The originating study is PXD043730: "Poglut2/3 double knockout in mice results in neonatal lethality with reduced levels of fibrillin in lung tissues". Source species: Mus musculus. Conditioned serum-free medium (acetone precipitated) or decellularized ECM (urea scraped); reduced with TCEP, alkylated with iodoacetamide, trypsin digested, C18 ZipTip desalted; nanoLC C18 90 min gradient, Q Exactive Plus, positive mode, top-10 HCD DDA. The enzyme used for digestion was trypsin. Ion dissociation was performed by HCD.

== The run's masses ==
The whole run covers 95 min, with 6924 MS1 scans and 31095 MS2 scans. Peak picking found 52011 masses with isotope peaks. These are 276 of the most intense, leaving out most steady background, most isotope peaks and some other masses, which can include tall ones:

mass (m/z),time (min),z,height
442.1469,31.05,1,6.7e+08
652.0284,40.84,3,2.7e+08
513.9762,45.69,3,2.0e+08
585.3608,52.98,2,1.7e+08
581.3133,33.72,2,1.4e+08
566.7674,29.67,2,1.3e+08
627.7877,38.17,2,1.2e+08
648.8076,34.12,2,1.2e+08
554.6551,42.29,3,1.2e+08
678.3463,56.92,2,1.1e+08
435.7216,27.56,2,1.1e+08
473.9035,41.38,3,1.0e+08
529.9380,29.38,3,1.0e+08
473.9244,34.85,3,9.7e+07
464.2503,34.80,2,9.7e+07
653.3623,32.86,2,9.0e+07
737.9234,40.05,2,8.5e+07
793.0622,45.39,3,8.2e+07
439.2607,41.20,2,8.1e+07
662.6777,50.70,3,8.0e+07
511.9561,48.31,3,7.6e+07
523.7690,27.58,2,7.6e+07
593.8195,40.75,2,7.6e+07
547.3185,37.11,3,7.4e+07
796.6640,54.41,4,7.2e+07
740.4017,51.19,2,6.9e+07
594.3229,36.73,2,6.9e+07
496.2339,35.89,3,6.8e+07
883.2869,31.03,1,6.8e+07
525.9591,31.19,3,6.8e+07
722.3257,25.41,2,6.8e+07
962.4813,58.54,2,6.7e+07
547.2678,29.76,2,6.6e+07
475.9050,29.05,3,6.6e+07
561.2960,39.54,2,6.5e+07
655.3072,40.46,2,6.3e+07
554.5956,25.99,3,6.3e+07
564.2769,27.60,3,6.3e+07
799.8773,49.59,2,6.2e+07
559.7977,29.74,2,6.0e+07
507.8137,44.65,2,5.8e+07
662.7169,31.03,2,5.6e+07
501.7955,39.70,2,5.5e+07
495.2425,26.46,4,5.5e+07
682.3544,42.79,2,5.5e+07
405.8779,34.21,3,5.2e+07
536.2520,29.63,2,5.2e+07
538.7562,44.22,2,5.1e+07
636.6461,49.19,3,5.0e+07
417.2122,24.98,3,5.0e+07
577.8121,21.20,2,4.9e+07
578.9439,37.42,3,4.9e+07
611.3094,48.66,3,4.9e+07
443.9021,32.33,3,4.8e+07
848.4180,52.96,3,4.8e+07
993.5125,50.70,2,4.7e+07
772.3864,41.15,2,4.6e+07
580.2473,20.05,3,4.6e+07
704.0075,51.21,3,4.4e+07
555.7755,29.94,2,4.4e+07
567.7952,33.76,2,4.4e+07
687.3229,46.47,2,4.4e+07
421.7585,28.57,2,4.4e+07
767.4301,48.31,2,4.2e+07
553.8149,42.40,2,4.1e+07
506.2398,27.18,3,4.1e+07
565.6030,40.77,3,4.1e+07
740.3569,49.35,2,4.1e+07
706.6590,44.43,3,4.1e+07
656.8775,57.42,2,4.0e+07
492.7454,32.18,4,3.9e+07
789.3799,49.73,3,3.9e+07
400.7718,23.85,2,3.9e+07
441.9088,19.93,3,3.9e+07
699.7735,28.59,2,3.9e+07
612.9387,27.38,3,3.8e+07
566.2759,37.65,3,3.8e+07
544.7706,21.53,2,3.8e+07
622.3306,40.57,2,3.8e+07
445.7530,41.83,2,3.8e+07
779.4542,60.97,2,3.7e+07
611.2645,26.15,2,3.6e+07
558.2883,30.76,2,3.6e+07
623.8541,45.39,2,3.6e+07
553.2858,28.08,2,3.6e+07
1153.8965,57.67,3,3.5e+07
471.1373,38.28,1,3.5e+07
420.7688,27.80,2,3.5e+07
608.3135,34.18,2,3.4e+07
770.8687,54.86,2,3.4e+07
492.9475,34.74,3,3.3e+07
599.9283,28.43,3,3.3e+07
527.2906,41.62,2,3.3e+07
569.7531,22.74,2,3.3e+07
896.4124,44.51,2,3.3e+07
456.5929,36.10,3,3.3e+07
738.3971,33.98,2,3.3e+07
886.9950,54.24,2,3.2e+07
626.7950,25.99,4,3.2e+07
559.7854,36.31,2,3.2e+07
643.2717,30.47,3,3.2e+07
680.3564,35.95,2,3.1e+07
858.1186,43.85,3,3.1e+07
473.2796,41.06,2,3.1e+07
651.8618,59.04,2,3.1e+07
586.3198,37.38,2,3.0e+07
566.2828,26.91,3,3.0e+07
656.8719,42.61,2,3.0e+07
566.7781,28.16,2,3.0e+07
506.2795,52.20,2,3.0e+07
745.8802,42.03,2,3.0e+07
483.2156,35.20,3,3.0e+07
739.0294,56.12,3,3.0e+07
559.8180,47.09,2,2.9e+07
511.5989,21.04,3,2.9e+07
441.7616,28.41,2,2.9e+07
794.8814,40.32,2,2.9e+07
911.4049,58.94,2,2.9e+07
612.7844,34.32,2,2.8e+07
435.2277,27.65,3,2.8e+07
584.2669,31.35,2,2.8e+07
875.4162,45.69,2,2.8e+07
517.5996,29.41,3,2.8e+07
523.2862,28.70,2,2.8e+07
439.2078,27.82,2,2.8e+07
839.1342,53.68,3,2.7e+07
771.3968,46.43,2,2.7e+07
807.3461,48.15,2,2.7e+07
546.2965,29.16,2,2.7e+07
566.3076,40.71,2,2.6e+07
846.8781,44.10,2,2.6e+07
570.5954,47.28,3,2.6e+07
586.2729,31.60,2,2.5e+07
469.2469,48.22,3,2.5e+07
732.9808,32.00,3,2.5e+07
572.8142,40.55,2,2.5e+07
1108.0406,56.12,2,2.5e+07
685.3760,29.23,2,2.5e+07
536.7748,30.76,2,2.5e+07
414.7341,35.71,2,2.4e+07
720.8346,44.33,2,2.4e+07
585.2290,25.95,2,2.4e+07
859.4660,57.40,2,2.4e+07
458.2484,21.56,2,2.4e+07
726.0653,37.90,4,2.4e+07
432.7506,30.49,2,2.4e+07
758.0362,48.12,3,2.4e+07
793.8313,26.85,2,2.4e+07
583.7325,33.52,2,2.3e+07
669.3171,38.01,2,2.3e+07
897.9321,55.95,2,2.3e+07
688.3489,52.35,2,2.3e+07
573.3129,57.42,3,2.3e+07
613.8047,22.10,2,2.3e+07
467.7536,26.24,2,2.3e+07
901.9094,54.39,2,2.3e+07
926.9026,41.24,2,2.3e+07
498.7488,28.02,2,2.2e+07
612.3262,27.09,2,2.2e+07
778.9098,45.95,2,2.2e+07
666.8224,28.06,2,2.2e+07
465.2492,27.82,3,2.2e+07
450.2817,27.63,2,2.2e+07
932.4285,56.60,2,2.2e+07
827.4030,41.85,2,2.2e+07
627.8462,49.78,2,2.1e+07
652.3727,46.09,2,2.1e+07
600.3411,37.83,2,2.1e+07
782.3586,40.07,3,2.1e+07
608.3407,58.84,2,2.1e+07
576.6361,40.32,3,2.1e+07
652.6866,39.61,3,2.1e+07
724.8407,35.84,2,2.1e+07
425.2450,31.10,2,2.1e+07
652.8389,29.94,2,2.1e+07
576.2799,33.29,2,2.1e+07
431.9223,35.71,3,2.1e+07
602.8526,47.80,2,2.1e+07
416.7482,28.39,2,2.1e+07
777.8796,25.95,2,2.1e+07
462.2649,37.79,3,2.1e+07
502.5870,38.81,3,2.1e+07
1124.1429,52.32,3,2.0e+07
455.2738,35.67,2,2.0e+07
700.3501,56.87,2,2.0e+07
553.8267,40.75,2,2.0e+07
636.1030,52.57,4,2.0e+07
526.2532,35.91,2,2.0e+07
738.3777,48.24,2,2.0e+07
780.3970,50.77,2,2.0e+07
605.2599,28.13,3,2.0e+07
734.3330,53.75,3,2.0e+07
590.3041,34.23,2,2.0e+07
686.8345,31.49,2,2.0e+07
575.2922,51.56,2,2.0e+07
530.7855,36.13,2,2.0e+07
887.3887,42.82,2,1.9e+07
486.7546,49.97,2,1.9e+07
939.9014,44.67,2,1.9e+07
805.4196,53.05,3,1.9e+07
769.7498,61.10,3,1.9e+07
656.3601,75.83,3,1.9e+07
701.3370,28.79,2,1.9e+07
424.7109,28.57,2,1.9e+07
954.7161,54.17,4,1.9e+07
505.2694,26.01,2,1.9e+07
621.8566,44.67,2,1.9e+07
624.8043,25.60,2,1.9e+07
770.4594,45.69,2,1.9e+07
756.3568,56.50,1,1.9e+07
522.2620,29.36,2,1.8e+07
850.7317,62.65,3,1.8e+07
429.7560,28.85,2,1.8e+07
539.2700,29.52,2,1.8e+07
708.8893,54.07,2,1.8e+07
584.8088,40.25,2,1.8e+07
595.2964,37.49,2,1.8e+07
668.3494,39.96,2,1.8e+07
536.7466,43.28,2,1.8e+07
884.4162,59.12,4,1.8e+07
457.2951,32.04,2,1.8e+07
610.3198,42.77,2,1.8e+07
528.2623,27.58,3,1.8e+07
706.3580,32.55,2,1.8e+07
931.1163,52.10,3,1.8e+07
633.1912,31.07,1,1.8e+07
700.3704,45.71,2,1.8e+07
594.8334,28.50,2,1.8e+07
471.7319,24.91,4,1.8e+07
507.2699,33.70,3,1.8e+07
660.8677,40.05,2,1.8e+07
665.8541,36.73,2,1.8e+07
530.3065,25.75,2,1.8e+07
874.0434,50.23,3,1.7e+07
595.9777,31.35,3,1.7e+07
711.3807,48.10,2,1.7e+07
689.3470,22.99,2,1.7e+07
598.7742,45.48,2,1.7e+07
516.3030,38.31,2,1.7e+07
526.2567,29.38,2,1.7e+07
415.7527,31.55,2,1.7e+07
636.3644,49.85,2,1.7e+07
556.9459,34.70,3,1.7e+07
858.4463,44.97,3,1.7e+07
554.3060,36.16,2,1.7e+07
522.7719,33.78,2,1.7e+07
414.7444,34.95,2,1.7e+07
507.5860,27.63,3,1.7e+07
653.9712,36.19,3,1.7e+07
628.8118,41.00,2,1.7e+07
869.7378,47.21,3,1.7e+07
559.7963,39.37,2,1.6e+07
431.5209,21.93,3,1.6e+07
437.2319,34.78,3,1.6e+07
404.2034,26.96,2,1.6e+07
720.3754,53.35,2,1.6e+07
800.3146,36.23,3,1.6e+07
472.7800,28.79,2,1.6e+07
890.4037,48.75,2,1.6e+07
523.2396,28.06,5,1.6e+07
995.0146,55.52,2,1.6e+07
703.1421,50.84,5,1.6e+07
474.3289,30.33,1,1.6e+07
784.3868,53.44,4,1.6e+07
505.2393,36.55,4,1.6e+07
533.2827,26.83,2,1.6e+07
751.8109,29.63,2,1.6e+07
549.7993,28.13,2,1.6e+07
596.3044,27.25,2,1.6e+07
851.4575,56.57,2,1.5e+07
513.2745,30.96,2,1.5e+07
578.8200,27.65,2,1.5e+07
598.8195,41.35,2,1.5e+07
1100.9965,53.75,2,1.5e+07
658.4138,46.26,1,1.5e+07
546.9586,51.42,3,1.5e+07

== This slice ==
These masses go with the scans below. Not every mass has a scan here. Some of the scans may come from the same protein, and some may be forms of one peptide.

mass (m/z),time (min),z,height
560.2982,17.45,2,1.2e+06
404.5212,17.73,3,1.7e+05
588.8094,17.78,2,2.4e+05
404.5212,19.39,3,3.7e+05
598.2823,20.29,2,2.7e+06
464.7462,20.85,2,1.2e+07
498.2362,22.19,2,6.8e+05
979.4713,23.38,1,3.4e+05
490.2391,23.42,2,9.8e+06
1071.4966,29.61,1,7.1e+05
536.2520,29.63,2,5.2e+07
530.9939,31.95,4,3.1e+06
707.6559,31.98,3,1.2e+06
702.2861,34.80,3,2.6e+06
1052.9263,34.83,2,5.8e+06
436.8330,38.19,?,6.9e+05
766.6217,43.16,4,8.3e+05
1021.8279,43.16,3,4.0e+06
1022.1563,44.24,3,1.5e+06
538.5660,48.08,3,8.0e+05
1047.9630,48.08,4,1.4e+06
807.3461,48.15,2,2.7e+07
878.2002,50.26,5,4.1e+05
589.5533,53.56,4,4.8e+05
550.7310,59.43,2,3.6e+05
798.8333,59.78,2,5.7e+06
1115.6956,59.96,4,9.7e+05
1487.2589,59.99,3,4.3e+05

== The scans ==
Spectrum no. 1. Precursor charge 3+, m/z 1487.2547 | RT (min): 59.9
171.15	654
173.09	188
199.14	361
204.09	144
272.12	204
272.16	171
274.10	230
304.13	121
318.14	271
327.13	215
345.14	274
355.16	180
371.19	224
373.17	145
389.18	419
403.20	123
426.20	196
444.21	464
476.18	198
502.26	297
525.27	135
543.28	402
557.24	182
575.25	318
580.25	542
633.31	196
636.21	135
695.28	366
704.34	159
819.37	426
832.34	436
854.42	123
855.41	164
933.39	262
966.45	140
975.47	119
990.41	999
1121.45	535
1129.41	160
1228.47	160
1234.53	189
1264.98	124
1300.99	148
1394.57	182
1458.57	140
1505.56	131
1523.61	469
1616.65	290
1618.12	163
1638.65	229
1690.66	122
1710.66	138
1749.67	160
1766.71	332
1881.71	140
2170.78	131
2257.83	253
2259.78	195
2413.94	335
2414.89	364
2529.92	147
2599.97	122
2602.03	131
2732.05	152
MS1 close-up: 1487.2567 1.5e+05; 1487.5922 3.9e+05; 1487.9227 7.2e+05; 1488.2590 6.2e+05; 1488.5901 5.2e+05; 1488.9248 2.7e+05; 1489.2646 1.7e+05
Peak identities: 580.25 -> y4, 695.28 -> y5, 832.34 -> y6, 933.39 -> y7, 990.41 -> y8, 1121.45 -> y9, 1234.53 -> y10, 1394.57 -> y11, 1523.61 -> y12, 1638.65 -> y13, 1766.71 -> y14, 1881.71 -> y15, 2170.78 -> y17, 2257.83 -> y18, 1129.41 -> y18²⁺, 2413.94 -> y20, 1264.98 -> y21²⁺, 2599.97 -> y22, 199.14 -> b2, 371.19 -> b4, 543.28 -> b6, 1228.47 -> b11, 1616.65 -> b15, 403.20 -> y3-NH3, 1749.67 -> y14-NH3, 525.27 -> b6-H2O, 171.15 -> a2, 173.09 -> internal-TA, 272.12 -> internal-VGD, 274.10 -> internal-GDT, 304.13 -> internal-TAM, 318.14 -> internal-PGY, 345.14 -> internal-GDTA, 373.17 -> internal-VGDT, 389.18 -> internal-PGYA, 476.18 -> internal-VSC(+57.02)E, 502.26 -> internal-PGYAI, 633.31 -> internal-PGYAIM
Peptide call: VVGDTAMC(+57.02)SC(+57.02)FPGYAIMADGVSC(+57.02)EDQDEC(+57.02)LMGTHDC(+57.02)SWK
Probability correct: 99%

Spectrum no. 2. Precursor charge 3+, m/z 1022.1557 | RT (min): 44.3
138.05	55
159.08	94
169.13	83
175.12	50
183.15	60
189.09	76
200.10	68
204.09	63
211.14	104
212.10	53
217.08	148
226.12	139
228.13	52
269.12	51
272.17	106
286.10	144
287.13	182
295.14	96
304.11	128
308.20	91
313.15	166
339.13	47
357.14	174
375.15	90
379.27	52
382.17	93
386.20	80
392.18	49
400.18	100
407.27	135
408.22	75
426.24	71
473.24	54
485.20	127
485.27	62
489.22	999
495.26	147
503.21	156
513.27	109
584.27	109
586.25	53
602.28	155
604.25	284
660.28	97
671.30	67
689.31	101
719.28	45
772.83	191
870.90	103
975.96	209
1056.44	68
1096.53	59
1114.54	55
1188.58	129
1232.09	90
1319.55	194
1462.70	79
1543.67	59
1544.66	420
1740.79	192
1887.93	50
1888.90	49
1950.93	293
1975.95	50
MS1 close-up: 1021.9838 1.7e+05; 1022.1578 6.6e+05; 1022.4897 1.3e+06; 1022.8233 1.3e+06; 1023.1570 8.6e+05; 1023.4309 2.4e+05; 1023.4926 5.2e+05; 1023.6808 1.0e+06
Peak identities: 175.12 -> y1, 489.22 -> y4, 604.25 -> y5, 719.28 -> y6, 1319.55 -> y11, 660.28 -> y11²⁺, 1544.66 -> y13, 772.83 -> y13²⁺, 1740.79 -> y15, 870.90 -> y15²⁺, 1950.93 -> y17, 975.96 -> y17²⁺, 1188.58 -> y21²⁺, 1232.09 -> y22²⁺, 217.08 -> b2, 304.11 -> b3, 375.15 -> b4, 503.21 -> b5, 602.28 -> b6, 689.31 -> b7, 1114.54 -> b11, 286.10 -> b3-H2O, 357.14 -> b4-H2O, 485.20 -> b5-H2O, 584.27 -> b6-H2O, 671.30 -> b7-H2O, 1096.53 -> b11-H2O, 189.09 -> a2, 159.08 -> internal-SA, 183.15 -> internal-IP-CO, 200.10 -> internal-AQ, 211.14 -> internal-IP, 212.10 -> internal-PN, 226.12 -> internal-PQ, 228.13 -> internal-QV, 269.12 -> internal-SAQ-H2O, 287.13 -> internal-SAQ, 295.14 -> internal-PNT-H2O, 308.20 -> internal-PLP, 313.15 -> internal-PNT, 386.20 -> internal-SAQV, 400.18 -> internal-SPNT, 407.27 -> internal-PLPV, 426.24 -> internal-PNTI
Peptide call: SESAQVSPNTIPLPVPQPNTC(+57.02)KDN(+0.98)GPC(+57.02)R
Probability correct: 98%

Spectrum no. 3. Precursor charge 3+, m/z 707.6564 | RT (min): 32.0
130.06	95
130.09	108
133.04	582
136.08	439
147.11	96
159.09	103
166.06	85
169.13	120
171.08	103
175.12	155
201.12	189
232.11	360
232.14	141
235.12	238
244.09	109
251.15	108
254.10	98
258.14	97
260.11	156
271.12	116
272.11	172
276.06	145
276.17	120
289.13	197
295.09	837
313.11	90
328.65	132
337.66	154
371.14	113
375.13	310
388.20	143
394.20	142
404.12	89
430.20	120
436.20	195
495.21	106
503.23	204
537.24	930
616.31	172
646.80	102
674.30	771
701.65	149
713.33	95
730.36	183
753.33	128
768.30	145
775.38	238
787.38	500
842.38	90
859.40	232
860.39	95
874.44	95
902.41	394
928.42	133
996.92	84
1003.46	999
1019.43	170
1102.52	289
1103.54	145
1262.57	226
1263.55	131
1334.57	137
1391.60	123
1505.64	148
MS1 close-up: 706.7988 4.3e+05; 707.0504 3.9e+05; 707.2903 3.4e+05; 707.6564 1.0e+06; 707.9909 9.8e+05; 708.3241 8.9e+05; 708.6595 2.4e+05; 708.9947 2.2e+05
Peak identities: 175.12 -> y1, 276.17 -> y2, 436.20 -> y3, 537.24 -> y4, 674.30 -> y5, 337.66 -> y5²⁺, 787.38 -> y6, 394.20 -> y6²⁺, 902.41 -> y7, 1003.46 -> y8, 1102.52 -> y9, 1262.57 -> y10, 1391.60 -> y11, 1505.64 -> y12, 753.33 -> y12²⁺, 996.92 -> y16²⁺, 289.13 -> b2, 388.20 -> b3, 503.23 -> b4, 616.31 -> b5, 730.36 -> b6, 859.40 -> b7, 430.20 -> b7²⁺, 1019.43 -> b8, 1334.57 -> b11, 328.65 -> y5-H2O²⁺, 271.12 -> b2-H2O, 272.11 -> b2-NH3, 713.33 -> b6-NH3, 842.38 -> b7-NH3, 701.65 -> precursor-H2O³⁺, 201.12 -> internal-VT, 232.11 -> internal-C(+57.02)V-CO, 244.09 -> internal-NE, 251.15 -> internal-LH, 260.11 -> internal-C(+57.02)V, 375.13 -> internal-C(+57.02)VD, 404.12 -> internal-NEC(+57.02), 133.04 -> imm C(cam)
Peptide call: KC(+57.02)VDINEC(+57.02)VTDLHTC(+57.02)TR
Probability correct: 99%

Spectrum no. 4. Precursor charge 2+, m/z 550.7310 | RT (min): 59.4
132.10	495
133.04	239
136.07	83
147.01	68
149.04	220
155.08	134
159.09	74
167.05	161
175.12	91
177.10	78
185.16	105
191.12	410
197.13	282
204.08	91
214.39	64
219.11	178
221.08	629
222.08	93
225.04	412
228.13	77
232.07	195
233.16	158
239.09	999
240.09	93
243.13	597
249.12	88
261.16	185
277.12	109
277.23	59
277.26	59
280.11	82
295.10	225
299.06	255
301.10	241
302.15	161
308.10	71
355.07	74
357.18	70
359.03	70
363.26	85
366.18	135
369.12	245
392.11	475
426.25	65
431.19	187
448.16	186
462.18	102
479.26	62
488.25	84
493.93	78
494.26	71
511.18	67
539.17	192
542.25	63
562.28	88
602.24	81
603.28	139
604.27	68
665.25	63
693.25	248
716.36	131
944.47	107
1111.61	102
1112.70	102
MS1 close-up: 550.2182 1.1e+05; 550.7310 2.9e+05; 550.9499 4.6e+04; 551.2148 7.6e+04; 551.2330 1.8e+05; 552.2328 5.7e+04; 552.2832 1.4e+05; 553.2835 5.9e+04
Peak identities: 132.10 -> y1, 562.28 -> y5, 232.07 -> b2, 392.11 -> b3, 539.17 -> b4, 693.25 -> b6, 243.13 -> y2-H2O, 133.04 -> a1, 204.08 -> a2, 511.18 -> a4, 665.25 -> a6, 302.15 -> internal-FPG, 431.19 -> internal-PGFE, 462.18 -> internal-C(+57.02)FPG
Peptide call: C(+57.02)AC(+57.02)FPGFEL
Probability correct: 98%

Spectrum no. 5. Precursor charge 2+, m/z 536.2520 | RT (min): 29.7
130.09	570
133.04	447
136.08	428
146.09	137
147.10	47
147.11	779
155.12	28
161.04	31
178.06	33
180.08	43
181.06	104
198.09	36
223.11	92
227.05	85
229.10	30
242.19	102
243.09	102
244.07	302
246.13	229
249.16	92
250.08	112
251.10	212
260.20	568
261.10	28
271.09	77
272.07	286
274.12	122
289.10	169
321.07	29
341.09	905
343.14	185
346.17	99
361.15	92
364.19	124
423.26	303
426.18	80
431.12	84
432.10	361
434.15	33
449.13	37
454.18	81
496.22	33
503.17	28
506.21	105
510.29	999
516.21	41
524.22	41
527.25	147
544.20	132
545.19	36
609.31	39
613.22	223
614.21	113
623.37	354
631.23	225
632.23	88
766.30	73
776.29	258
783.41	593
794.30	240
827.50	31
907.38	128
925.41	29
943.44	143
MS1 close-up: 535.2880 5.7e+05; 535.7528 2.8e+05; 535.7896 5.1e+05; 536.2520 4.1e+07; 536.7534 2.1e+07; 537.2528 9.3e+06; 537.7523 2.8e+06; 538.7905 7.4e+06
Peak identities: 147.11 -> y1, 260.20 -> y2, 423.26 -> y3, 510.29 -> y4, 623.37 -> y5, 783.41 -> y6, 943.44 -> y7, 289.10 -> b2, 449.13 -> b3, 130.09 -> y1-NH3, 242.19 -> y2-H2O, 271.09 -> b2-H2O, 272.07 -> b2-NH3, 431.12 -> b3-H2O, 432.10 -> b3-NH3, 544.20 -> b4-H2O, 545.19 -> b4-NH3, 631.23 -> b5-H2O, 794.30 -> b6-H2O, 907.38 -> b7-H2O, 261.10 -> a2, 527.25 -> precursor-H2O²⁺, 223.11 -> internal-SY-CO, 246.13 -> internal-C(+57.02)I-CO, 251.10 -> internal-SY, 274.12 -> internal-C(+57.02)I, 321.07 -> internal-C(+57.02)C(+57.02), 343.14 -> internal-C(+57.02)IS-H2O, 346.17 -> internal-ISY-H2O, 361.15 -> internal-C(+57.02)IS, 364.19 -> internal-ISY, 434.15 -> internal-C(+57.02)C(+57.02)I, 524.22 -> internal-C(+57.02)ISY, 133.04 -> imm C(cam), 136.08 -> imm Y
Peptide call: QC(+57.02)C(+57.02)ISYLK
Probability correct: 99%

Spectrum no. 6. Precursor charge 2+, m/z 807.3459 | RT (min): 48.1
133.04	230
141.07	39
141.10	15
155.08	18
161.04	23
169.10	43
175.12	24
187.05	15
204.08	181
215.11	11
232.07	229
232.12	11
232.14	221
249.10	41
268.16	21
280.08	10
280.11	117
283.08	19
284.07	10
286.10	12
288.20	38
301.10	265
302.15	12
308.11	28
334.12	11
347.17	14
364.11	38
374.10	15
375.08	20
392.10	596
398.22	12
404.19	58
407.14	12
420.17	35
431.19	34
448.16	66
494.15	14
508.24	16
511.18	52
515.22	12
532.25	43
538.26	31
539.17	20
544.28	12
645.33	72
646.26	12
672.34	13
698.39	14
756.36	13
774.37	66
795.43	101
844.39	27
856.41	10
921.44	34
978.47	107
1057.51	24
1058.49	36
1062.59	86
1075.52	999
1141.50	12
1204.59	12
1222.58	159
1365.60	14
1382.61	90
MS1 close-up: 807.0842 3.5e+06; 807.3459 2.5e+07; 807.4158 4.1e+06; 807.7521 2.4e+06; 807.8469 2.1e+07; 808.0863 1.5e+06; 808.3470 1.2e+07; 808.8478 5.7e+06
Compared with scan 4, the neutral mass is about 513.23 Da heavier. The peaks in common include that scan's b2, b3 and b4. Shifted by that mass: that scan's y1 to 645.33 (y6 here), y5 to 1075.52 (y10 here).
Peak identities: 175.12 -> y1, 232.14 -> y2, 347.17 -> y3, 404.19 -> y4, 532.25 -> y5, 645.33 -> y6, 774.37 -> y7, 921.44 -> y8, 978.47 -> y9, 1075.52 -> y10, 538.26 -> y10²⁺, 1222.58 -> y11, 1382.61 -> y12, 232.07 -> b2, 392.10 -> b3, 539.17 -> b4, 215.11 -> y2-NH3, 515.22 -> y5-NH3, 756.36 -> y7-H2O, 1057.51 -> y10-H2O, 1058.49 -> y10-NH3, 1204.59 -> y11-H2O, 1365.60 -> y12-NH3, 374.10 -> b3-H2O, 133.04 -> a1, 204.08 -> a2, 364.11 -> a3, 511.18 -> a4, 155.08 -> internal-PG, 280.11 -> internal-C(+57.02)F-CO, 302.15 -> internal-FPG, 308.11 -> internal-C(+57.02)F, 431.19 -> internal-PGFE, 544.28 -> internal-PGFEL, 672.34 -> internal-PGFELQ
Peptide call: C(+57.02)AC(+57.02)FPGFELQGDGR
Probability correct: 99%

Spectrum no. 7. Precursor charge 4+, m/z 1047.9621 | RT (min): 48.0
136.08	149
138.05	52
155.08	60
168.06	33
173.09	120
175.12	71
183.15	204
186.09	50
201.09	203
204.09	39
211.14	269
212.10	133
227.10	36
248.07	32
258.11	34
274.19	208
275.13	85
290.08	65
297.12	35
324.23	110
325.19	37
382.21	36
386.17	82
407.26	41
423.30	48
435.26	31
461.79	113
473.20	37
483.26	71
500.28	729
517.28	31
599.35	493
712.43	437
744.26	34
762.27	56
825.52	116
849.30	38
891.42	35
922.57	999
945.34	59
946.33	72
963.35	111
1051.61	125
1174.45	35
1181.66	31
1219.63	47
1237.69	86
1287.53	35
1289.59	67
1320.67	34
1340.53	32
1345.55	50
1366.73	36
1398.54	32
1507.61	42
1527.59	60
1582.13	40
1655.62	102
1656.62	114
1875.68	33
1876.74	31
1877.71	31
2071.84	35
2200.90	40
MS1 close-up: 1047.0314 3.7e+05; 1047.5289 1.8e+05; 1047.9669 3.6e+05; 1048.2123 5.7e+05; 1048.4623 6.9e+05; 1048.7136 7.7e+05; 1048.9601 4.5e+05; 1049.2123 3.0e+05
Peak identities: -
Peptide call: none found

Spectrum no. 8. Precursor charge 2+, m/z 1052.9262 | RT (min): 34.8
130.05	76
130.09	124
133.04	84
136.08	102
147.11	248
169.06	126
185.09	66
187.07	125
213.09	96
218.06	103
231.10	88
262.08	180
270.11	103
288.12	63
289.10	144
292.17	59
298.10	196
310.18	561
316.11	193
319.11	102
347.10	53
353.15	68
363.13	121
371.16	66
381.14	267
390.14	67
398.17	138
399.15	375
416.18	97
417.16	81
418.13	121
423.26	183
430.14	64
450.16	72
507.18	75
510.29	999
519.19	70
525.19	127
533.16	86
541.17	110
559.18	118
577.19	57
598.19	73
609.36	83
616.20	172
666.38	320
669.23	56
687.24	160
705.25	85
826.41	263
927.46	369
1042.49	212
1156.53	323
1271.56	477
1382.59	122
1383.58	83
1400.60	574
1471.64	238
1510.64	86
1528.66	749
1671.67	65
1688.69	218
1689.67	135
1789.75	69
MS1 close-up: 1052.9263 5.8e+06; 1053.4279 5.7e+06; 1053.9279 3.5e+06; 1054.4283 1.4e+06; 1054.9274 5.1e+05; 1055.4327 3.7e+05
Peak identities: 147.11 -> y1, 310.18 -> y2, 423.26 -> y3, 510.29 -> y4, 609.36 -> y5, 666.38 -> y6, 826.41 -> y7, 927.46 -> y8, 1042.49 -> y9, 1156.53 -> y10, 1271.56 -> y11, 1400.60 -> y12, 1471.64 -> y13, 1528.66 -> y14, 1688.69 -> y15, 1789.75 -> y16, 187.07 -> b2, 316.11 -> b3, 417.16 -> b4, 577.19 -> b5, 705.25 -> b7, 130.09 -> y1-NH3, 292.17 -> y2-H2O, 1382.59 -> y12-H2O, 1383.58 -> y12-NH3, 1510.64 -> y14-H2O, 1671.67 -> y15-NH3, 169.06 -> b2-H2O, 298.10 -> b3-H2O, 399.15 -> b4-H2O, 559.18 -> b5-H2O, 616.20 -> b6-H2O, 687.24 -> b7-H2O, 288.12 -> a3, 213.09 -> internal-ET-H2O, 218.06 -> internal-C(+57.02)G, 231.10 -> internal-ET, 262.08 -> internal-TC(+57.02), 289.10 -> internal-C(+57.02)GA, 319.11 -> internal-TC(+57.02)G, 133.04 -> imm C(cam), 136.08 -> imm Y
Peptide call: EGETC(+57.02)GAEDNDTC(+57.02)GVSLYK
Probability correct: 99%

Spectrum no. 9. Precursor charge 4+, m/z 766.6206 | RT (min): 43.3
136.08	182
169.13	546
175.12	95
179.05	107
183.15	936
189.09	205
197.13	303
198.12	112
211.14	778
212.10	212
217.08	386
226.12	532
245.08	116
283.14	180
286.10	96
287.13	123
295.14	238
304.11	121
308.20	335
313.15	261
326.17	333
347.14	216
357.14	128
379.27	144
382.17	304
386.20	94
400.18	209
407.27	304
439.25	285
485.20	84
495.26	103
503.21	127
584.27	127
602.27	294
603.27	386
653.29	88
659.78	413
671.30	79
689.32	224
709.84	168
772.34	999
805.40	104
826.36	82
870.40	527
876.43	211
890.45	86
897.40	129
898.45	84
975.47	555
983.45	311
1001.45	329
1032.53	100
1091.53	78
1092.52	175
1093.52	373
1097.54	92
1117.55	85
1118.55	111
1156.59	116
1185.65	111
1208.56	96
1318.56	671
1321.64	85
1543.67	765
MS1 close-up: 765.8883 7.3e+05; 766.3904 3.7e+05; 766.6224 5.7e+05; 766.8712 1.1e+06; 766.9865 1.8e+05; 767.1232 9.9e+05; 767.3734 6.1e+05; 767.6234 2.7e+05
Relative to scan 2, this peptide measures about 0.99 Da lighter. Recurring here: that scan's b2, b3, b5, b6, b7 and y1. Moved by the same mass, divided by the ion's charge: that scan's y5 to 603.27, y11 to 1318.56, y11²⁺ to 659.78, y13 to 1543.67, y13²⁺ to 772.34.
Peak identities: 175.12 -> y1, 603.27 -> y5, 1318.56 -> y11, 659.78 -> y11²⁺, 1543.67 -> y13, 772.34 -> y13²⁺, 870.40 -> y15²⁺, 975.47 -> y17²⁺, 217.08 -> b2, 304.11 -> b3, 503.21 -> b5, 602.27 -> b6, 689.32 -> b7, 1001.45 -> b10, 286.10 -> b3-H2O, 357.14 -> b4-H2O, 485.20 -> b5-H2O, 584.27 -> b6-H2O, 671.30 -> b7-H2O, 983.45 -> b10-H2O, 189.09 -> a2, 169.13 -> internal-PV-CO, 183.15 -> internal-IP-CO, 197.13 -> internal-PV, 198.12 -> internal-PQ-CO, 211.14 -> internal-IP, 212.10 -> internal-PN, 226.12 -> internal-PQ, 287.13 -> internal-SAQ, 295.14 -> internal-PNT-H2O, 308.20 -> internal-PLP, 313.15 -> internal-PNT, 386.20 -> internal-SAQV, 400.18 -> internal-SPNT, 407.27 -> internal-PLPV
Peptide call: SESAQVSPNTIPLPVPQPNTC(+57.02)KDNGPC(+57.02)R
Probability correct: 90%

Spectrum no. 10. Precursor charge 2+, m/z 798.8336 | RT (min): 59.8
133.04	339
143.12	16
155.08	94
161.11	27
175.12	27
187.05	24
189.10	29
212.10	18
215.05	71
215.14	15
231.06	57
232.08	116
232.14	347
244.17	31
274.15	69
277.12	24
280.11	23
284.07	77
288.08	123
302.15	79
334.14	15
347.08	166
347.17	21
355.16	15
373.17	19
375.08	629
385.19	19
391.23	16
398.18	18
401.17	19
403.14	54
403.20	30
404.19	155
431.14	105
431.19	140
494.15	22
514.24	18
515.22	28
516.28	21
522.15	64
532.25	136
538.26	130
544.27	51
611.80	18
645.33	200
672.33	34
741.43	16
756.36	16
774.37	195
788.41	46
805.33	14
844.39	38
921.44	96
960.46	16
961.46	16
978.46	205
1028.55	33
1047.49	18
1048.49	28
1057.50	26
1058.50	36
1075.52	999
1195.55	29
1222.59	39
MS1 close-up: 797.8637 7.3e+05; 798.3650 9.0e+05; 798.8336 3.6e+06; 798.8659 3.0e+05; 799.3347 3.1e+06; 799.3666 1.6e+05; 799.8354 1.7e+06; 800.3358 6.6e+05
Peak identities: -
Peptide call: unassigned

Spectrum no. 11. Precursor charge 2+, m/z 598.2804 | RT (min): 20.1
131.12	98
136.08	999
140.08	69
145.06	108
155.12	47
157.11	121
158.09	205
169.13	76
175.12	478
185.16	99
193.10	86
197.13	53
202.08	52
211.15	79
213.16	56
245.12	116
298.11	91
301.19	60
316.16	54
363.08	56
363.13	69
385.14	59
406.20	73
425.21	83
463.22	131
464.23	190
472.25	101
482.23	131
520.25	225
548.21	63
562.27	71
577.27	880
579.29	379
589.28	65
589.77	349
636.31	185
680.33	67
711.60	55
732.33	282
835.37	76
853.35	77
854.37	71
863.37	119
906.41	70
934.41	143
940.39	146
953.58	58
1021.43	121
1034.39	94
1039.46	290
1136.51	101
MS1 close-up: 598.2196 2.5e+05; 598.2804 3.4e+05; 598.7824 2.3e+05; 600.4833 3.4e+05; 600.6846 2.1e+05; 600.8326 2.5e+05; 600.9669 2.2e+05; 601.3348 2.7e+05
Peak identities: 175.12 -> y1, 464.23 -> y4, 853.35 -> y7, 940.39 -> y8, 1039.46 -> y9, 472.25 -> b4, 732.33 -> b6, 863.37 -> b7, 934.41 -> b8, 1021.43 -> b9, 157.11 -> y1-H2O, 158.09 -> y1-NH3, 245.12 -> y2-NH3, 316.16 -> y3-NH3, 589.28 -> precursor-H2O²⁺, 589.77 -> precursor-NH3²⁺
Peptide call: RVSEMEMASR
Probability correct: 99%

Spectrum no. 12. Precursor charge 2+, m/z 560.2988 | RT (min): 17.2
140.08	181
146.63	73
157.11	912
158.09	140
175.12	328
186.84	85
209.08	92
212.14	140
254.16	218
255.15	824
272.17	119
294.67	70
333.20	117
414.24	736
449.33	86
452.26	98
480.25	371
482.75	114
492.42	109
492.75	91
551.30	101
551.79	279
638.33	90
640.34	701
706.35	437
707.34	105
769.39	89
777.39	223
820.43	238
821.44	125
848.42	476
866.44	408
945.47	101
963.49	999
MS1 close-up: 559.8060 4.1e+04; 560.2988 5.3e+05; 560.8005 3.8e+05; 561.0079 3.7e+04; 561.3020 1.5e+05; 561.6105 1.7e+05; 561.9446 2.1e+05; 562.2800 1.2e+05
Peak identities: 175.12 -> y1, 272.17 -> y2, 414.24 -> y4, 640.34 -> y6, 769.39 -> y7, 866.44 -> y8, 963.49 -> y9, 254.16 -> b2, 480.25 -> b4, 706.35 -> b6, 777.39 -> b7, 848.42 -> b8, 945.47 -> b9, 157.11 -> y1-H2O, 158.09 -> y1-NH3, 255.15 -> y2-NH3, 333.20 -> b3-H2O, 452.26 -> a4, 820.43 -> a8, 551.30 -> precursor-H2O²⁺, 551.79 -> precursor-NH3²⁺
Peptide call: RPPEPEAAPR
Probability correct: 99%

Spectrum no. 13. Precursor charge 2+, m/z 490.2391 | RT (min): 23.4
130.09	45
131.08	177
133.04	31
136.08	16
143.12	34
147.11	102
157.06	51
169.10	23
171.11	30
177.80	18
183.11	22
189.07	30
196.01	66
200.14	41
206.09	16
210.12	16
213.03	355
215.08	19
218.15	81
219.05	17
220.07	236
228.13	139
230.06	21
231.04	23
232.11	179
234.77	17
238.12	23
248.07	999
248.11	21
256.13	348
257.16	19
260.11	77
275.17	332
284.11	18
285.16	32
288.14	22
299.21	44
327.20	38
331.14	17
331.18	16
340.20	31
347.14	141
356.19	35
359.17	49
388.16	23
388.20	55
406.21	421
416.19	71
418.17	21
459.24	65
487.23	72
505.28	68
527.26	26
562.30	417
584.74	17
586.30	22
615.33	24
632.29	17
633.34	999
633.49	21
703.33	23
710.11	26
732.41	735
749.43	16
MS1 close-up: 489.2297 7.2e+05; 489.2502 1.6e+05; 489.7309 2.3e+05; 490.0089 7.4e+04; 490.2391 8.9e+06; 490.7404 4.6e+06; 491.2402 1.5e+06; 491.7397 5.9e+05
Peak identities: 147.11 -> y1, 218.15 -> y2, 275.17 -> y3, 406.21 -> y4, 505.28 -> y5, 562.30 -> y6, 633.34 -> y7, 732.41 -> y8, 248.07 -> b2, 347.14 -> b3, 418.17 -> b4, 130.09 -> y1-NH3, 200.14 -> y2-H2O, 257.16 -> y3-H2O, 388.20 -> y4-H2O, 230.06 -> b2-H2O, 220.07 -> a2, 143.12 -> internal-VA-CO, 171.11 -> internal-VA, 189.07 -> internal-MG, 228.13 -> internal-VAG, 232.11 -> internal-C(+57.02)V-CO, 260.11 -> internal-C(+57.02)V, 288.14 -> internal-GVM, 327.20 -> internal-VAGV, 331.14 -> internal-C(+57.02)VA, 359.17 -> internal-AGVM, 133.04 -> imm C(cam)
Peptide call: SC(+57.02)VAGVMGAK
Probability correct: 99%

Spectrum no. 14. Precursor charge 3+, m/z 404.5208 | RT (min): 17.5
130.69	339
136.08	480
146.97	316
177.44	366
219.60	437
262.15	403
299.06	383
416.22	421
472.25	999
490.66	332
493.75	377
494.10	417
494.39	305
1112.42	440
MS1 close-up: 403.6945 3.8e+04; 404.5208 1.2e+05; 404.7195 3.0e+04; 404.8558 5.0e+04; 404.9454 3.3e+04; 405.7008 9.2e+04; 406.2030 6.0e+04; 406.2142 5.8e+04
Peak identities: 262.15 -> y2, 472.25 -> b4, 416.22 -> y4-CH4SO
Peptide call: RVSEMEM(+15.99)ASR
Probability correct: 30%
Not ruled out: RVSEM(+15.99)EMASR (prob. 30%)

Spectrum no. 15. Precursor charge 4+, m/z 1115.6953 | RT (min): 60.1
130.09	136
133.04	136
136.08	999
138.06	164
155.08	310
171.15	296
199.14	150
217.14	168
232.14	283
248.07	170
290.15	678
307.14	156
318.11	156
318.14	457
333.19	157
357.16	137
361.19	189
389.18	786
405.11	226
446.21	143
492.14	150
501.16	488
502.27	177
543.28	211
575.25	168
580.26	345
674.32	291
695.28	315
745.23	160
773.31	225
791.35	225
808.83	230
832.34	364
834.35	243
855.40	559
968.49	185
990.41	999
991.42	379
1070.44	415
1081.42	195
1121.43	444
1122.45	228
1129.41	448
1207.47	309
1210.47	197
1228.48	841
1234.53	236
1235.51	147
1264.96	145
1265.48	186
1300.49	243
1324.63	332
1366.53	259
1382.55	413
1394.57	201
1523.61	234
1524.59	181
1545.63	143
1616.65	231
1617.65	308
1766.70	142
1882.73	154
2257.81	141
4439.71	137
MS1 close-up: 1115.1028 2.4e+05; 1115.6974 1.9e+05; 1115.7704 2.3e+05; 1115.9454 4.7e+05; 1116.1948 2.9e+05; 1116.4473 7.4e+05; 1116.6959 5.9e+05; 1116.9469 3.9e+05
The same neutral mass as scan 1, at another charge and at about the same time. The peaks in common include that scan's y9, y10, y11, y12, y14, y18, y18²⁺ and y21²⁺.
Peak identities: 333.19 -> y2, 580.26 -> y4, 695.28 -> y5, 832.34 -> y6, 990.41 -> y8, 1121.43 -> y9, 1234.53 -> y10, 1394.57 -> y11, 1523.61 -> y12, 1766.70 -> y14, 2257.81 -> y18, 1129.41 -> y18²⁺, 1207.47 -> y20²⁺, 1264.96 -> y21²⁺, 1300.49 -> y22²⁺, 199.14 -> b2, 543.28 -> b6, 674.32 -> b7, 834.35 -> b8, 1081.42 -> b10, 1228.48 -> b11, 1382.55 -> b13, 1545.63 -> b14, 1616.65 -> b15, 130.09 -> y1-NH3, 1210.47 -> b11-H2O, 171.15 -> a2, 155.08 -> internal-PG, 248.07 -> internal-C(+57.02)S, 318.11 -> internal-MAD, 318.14 -> internal-PGY, 389.18 -> internal-PGYA, 405.11 -> internal-C(+57.02)ED, 492.14 -> internal-SC(+57.02)ED, 502.27 -> internal-PGYAI, 133.04 -> imm C(cam), 136.08 -> imm Y, 1617.65 -> b15 M+1
Peptide call: VVGDTAMC(+57.02)SC(+57.02)FPGYAIMADGVSC(+57.02)EDQDEC(+57.02)LMGTHDC(+57.02)SWK
Probability correct: 99%

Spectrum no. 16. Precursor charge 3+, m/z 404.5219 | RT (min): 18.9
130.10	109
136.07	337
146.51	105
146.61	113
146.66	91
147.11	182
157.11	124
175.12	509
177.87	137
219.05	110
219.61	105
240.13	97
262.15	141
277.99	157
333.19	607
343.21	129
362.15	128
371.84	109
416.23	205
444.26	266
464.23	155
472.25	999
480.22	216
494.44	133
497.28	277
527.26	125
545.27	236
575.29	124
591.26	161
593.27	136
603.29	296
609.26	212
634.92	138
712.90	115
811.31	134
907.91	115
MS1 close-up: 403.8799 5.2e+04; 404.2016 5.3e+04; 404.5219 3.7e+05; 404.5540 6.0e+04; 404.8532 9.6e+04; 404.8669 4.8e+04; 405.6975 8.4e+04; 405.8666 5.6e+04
Compared with scan 11, this peptide measures about 16.00 Da heavier. Shared peaks include that scan's b4 and y1. Shifted by that mass: that scan's y4 to 480.22.
Peak identities: 175.12 -> y1, 262.15 -> y2, 333.19 -> y3, 480.22 -> y4, 609.26 -> y5, 343.21 -> b3, 472.25 -> b4, 603.29 -> b5, 157.11 -> y1-H2O, 416.23 -> y4-CH4SO, 545.27 -> y5-CH4SO, 362.15 -> y6-NH3²⁺, 444.26 -> a4, 575.29 -> a5
Peptide call: RVSEMEM(+15.99)ASR
Probability correct: 90%
Not ruled out: RVSEM(+15.99)EMASR (prob. 5%)

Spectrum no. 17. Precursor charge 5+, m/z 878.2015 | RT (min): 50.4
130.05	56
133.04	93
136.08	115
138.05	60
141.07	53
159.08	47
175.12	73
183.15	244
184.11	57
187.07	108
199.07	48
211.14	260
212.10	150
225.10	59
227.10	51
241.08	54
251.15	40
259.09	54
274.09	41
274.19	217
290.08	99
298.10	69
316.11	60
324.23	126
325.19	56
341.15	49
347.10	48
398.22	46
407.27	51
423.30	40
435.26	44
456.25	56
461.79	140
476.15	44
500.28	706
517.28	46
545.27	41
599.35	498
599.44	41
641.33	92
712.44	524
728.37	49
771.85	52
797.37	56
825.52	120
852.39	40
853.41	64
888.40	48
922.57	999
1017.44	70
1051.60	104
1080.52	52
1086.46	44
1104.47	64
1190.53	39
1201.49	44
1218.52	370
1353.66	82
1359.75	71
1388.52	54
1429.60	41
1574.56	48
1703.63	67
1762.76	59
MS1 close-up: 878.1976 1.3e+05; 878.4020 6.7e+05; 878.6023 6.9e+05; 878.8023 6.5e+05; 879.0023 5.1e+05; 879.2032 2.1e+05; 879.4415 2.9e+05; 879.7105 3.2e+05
Peak identities: 175.12 -> y1, 274.19 -> y2, 500.28 -> y4, 599.35 -> y5, 712.44 -> y6, 825.52 -> y7, 922.57 -> y8, 461.79 -> y8²⁺, 456.25 -> b4, 641.33 -> b6, 728.37 -> b7, 888.40 -> b8, 1017.44 -> b9, 1104.47 -> b10, 1218.52 -> b11, 1429.60 -> b13, 771.85 -> b14²⁺, 1762.76 -> b16, 1086.46 -> b10-H2O, 1201.49 -> b11-NH3, 159.08 -> internal-EG-CO, 183.15 -> internal-PL-CO, 184.11 -> internal-NP-CO, 187.07 -> internal-EG, 211.14 -> internal-PL, 212.10 -> internal-NP, 227.10 -> internal-EP, 241.08 -> internal-EE-H2O, 259.09 -> internal-EE, 290.08 -> internal-C(+57.02)E, 298.10 -> internal-EGE-H2O, 316.11 -> internal-EGE, 324.23 -> internal-PLI, 325.19 -> internal-PNL, 347.10 -> internal-C(+57.02)EG, 423.30 -> internal-PLIV, 476.15 -> internal-C(+57.02)EGE, 545.27 -> internal-PNLGY, 133.04 -> imm C(cam), 136.08 -> imm Y
Peptide call: VRAEGQSC(+57.02)ESNPNLGYPC(+57.02)NHVMLSC(+57.02)C(+57.02)EGEEPLIVPEVR
Probability correct: 90%

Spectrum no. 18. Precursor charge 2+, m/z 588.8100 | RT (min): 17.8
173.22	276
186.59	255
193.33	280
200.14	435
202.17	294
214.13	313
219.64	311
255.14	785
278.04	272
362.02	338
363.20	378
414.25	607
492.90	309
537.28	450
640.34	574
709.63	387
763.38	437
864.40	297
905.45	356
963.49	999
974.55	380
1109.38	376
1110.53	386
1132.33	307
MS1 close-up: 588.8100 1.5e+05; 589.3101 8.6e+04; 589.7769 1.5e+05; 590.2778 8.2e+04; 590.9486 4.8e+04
Peak identities: 414.25 -> y4, 640.34 -> y6, 963.49 -> y9, 214.13 -> b1, 537.28 -> b4, 763.38 -> b6, 905.45 -> b8, 255.14 -> y2-NH3
Peptide call: (+57.02)-RPPEPEAAPR
Probability correct: 40%

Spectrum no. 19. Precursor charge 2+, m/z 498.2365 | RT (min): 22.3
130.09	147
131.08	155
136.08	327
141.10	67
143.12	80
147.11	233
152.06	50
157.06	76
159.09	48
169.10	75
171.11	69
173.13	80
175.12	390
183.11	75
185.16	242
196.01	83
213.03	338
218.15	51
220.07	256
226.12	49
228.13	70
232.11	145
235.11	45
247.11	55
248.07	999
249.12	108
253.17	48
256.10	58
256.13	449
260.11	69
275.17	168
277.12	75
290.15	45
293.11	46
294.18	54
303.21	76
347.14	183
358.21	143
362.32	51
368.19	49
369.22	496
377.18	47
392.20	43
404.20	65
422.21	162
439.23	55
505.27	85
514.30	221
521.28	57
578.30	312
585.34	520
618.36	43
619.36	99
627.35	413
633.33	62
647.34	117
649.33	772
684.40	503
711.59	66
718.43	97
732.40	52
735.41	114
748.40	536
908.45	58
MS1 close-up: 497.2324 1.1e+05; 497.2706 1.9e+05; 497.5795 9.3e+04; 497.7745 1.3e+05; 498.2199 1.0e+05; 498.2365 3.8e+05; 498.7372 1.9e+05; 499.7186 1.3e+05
Against scan 13, the neutral mass is about 15.99 Da heavier. The peaks in common include that scan's b2, b3, y1, y2 and y3. Shifted by that mass: scan 13's y4 to 422.21, y5 to 521.28, y6 to 578.30, y7 to 649.33, y8 to 748.40.
Peak identities: 147.11 -> y1, 218.15 -> y2, 275.17 -> y3, 422.21 -> y4, 521.28 -> y5, 578.30 -> y6, 649.33 -> y7, 748.40 -> y8, 248.07 -> b2, 347.14 -> b3, 130.09 -> y1-NH3, 358.21 -> y4-CH4SO, 404.20 -> y4-H2O, 514.30 -> y6-CH4SO, 585.34 -> y7-CH4SO, 684.40 -> y8-CH4SO, 220.07 -> a2, 228.13 -> internal-VAG
Peptide call: SC(+57.02)VAGVM(+15.99)GAK
Probability correct: 99%

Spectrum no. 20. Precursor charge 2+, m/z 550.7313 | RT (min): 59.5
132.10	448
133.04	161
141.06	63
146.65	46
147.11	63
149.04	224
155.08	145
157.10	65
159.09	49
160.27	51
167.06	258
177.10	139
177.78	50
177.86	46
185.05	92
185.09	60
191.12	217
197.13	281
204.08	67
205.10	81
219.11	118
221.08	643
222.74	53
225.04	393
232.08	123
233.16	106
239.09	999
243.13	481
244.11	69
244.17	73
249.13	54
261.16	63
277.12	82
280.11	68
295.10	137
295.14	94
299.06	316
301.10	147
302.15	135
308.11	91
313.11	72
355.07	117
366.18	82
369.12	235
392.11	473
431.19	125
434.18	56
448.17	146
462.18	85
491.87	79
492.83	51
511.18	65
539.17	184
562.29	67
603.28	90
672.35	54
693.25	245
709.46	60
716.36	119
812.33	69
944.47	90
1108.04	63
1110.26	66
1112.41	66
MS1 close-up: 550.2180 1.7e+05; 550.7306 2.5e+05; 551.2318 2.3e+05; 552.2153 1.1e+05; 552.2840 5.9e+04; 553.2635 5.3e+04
Same precursor as scan 4 and at about the same time. The peaks in common include scan 4's b2, b3, b4, b6, y1 and y5.
Peak identities: 132.10 -> y1, 562.29 -> y5, 232.08 -> b2, 392.11 -> b3, 539.17 -> b4, 693.25 -> b6, 243.13 -> y2-H2O, 133.04 -> a1, 204.08 -> a2, 511.18 -> a4, 302.15 -> internal-FPG, 431.19 -> internal-PGFE, 462.18 -> internal-C(+57.02)FPG
Peptide call: C(+57.02)AC(+57.02)FPGFEL
Probability correct: 98%

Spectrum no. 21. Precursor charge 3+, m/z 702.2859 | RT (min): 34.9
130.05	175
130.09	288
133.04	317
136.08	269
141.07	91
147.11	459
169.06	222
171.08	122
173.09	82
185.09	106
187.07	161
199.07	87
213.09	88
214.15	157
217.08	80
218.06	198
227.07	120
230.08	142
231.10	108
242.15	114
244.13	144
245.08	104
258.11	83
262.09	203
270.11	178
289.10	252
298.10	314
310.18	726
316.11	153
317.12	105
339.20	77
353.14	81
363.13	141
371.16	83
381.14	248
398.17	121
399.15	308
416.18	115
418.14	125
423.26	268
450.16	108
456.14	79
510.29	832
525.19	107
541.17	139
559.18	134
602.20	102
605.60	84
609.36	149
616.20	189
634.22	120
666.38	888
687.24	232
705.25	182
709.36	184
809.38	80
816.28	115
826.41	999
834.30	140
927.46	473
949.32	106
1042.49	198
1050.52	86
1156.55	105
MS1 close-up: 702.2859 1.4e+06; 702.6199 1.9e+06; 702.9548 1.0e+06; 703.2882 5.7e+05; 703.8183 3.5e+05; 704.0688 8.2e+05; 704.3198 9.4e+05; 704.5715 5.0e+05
The same neutral mass as scan 8, in a different charge state and at about the same time. Recurring here: that scan's y3, y4, y5, y6, y7, y8, y9 and y10.
Peak identities: 147.11 -> y1, 310.18 -> y2, 423.26 -> y3, 510.29 -> y4, 609.36 -> y5, 666.38 -> y6, 826.41 -> y7, 927.46 -> y8, 1042.49 -> y9, 1156.55 -> y10, 187.07 -> b2, 316.11 -> b3, 634.22 -> b6, 705.25 -> b7, 834.30 -> b8, 949.32 -> b9, 130.09 -> y1-NH3, 809.38 -> y7-NH3, 169.06 -> b2-H2O, 298.10 -> b3-H2O, 399.15 -> b4-H2O, 559.18 -> b5-H2O, 616.20 -> b6-H2O, 687.24 -> b7-H2O, 816.28 -> b8-H2O, 199.07 -> internal-DT-H2O, 213.09 -> internal-ET-H2O, 217.08 -> internal-DT, 218.06 -> internal-C(+57.02)G, 227.07 -> internal-ED-H2O, 230.08 -> internal-DN, 231.10 -> internal-ET, 244.13 -> internal-GVS, 245.08 -> internal-ED, 258.11 -> internal-GAE, 262.09 -> internal-TC(+57.02), 289.10 -> internal-C(+57.02)GA, 317.12 -> internal-C(+57.02)GV, 418.14 -> internal-C(+57.02)GAE, 133.04 -> imm C(cam), 136.08 -> imm Y
Peptide call: EGETC(+57.02)GAEDNDTC(+57.02)GVSLYK
Probability correct: 99%

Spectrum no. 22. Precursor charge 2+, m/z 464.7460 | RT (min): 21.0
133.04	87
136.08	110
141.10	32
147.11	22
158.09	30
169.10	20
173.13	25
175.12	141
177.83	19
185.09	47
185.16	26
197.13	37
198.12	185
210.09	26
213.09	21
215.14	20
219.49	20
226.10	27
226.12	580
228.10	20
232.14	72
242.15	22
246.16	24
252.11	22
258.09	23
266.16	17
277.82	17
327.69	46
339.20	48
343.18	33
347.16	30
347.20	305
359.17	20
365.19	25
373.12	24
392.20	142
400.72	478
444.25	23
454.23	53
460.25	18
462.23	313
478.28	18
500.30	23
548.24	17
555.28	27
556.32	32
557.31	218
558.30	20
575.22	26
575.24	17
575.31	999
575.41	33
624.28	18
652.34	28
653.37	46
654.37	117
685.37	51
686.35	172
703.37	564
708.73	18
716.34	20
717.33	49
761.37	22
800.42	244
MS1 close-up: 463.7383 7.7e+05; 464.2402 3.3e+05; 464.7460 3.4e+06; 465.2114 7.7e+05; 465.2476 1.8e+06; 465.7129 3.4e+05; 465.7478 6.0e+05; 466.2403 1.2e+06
Peak identities: 175.12 -> y1, 246.16 -> y2, 347.20 -> y3, 462.23 -> y4, 575.31 -> y5, 703.37 -> y6, 800.42 -> y7, 400.72 -> y7²⁺, 226.12 -> b3, 158.09 -> y1-NH3, 557.31 -> y5-H2O, 685.37 -> y6-H2O, 686.35 -> y6-NH3, 343.18 -> y6-H2O²⁺, 392.20 -> y7-NH3²⁺, 198.12 -> a3, 141.10 -> internal-AP-CO, 169.10 -> internal-AP, 242.15 -> internal-QL, 339.20 -> internal-PQL, 454.23 -> internal-PQLD
Peptide call: GAPQLDTAR
Probability correct: 99%

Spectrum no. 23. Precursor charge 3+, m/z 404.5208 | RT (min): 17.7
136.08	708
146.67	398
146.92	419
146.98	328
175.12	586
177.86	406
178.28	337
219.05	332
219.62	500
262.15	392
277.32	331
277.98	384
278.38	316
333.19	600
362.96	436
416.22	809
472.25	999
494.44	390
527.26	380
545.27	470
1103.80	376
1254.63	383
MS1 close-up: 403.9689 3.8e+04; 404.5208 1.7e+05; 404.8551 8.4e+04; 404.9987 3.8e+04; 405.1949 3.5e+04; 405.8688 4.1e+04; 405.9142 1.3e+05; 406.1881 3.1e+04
Same precursor as scan 16. A modification may sit on another residue here, which would move the fragments between the two sites. The peaks in common include that scan's b4, y1, y2 and y3.
Peak identities: 175.12 -> y1, 262.15 -> y2, 333.19 -> y3, 472.25 -> b4
Peptide call: RVSEM(+15.99)EMASR
Probability correct: 65%
Not ruled out: RVSEMEM(+15.99)ASR (prob. 25%)

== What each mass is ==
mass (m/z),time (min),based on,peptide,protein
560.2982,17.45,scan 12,RPPEPEAAPR,Fbln2
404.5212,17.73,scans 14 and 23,RVSEM(+15.99)EMASR (site uncertain),Fbln2
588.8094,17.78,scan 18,(+57.02)-RPPEPEAAPR (only a guess),"Fbln2, if the peptide is right"
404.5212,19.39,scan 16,RVSEMEM(+15.99)ASR (site uncertain),Fbln2
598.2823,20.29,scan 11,RVSEMEMASR,Fbln2
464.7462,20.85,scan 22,GAPQLDTAR,Fbln2
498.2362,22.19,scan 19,SC(+57.02)VAGVM(+15.99)GAK,Fbln2
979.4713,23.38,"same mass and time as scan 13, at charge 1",SC(+57.02)VAGVMGAK,Fbln2
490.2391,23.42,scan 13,SC(+57.02)VAGVMGAK,Fbln2
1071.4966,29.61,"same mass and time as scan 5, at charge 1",QC(+57.02)C(+57.02)ISYLK,Fbln2
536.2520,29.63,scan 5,QC(+57.02)C(+57.02)ISYLK,Fbln2
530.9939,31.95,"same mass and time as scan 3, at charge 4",KC(+57.02)VDINEC(+57.02)VTDLHTC(+57.02)TR,Fbln2
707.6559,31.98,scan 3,KC(+57.02)VDINEC(+57.02)VTDLHTC(+57.02)TR,Fbln2
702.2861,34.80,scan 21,EGETC(+57.02)GAEDNDTC(+57.02)GVSLYK,Fbln2
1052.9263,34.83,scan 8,EGETC(+57.02)GAEDNDTC(+57.02)GVSLYK,Fbln2
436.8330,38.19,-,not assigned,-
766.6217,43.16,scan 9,SESAQVSPNTIPLPVPQPNTC(+57.02)KDNGPC(+57.02)R,Fbln2
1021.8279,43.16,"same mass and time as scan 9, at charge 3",SESAQVSPNTIPLPVPQPNTC(+57.02)KDNGPC(+57.02)R,Fbln2
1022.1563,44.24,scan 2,SESAQVSPNTIPLPVPQPNTC(+57.02)KDN(+0.98)GPC(+57.02)R,Fbln2
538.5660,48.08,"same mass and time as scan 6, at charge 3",C(+57.02)AC(+57.02)FPGFELQGDGR,Fbln2
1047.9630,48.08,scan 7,not assigned,-
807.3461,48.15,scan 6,C(+57.02)AC(+57.02)FPGFELQGDGR,Fbln2
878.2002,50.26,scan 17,VRAEGQSC(+57.02)ESNPNLGYPC(+57.02)NHVMLSC(+57.02)C(+57.02)EGEEPLIVPEVR,Fbln2
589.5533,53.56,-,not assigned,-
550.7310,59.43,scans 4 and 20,C(+57.02)AC(+57.02)FPGFEL,Fbln2
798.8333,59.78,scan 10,not assigned,-
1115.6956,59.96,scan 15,VVGDTAMC(+57.02)SC(+57.02)FPGYAIMADGVSC(+57.02)EDQDEC(+57.02)LMGTHDC(+57.02)SWK,Fbln2
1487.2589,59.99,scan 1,VVGDTAMC(+57.02)SC(+57.02)FPGYAIMADGVSC(+57.02)EDQDEC(+57.02)LMGTHDC(+57.02)SWK,Fbln2

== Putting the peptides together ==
- Scans 1, 2, 3, 4, 5, 6, 8, 9, 11, 12, 13, 15, 16, 17, 19, 20, 21, 22 and 23: 12 peptides of Fibulin-2 (Fbln2, P37889). These scans cover residues 468-475, 478-506, 518-575, 619-632, 639-647, 653-680, 685-723 and 753-769 of its 1221 residues. Scans 14 and 18 may belong here too.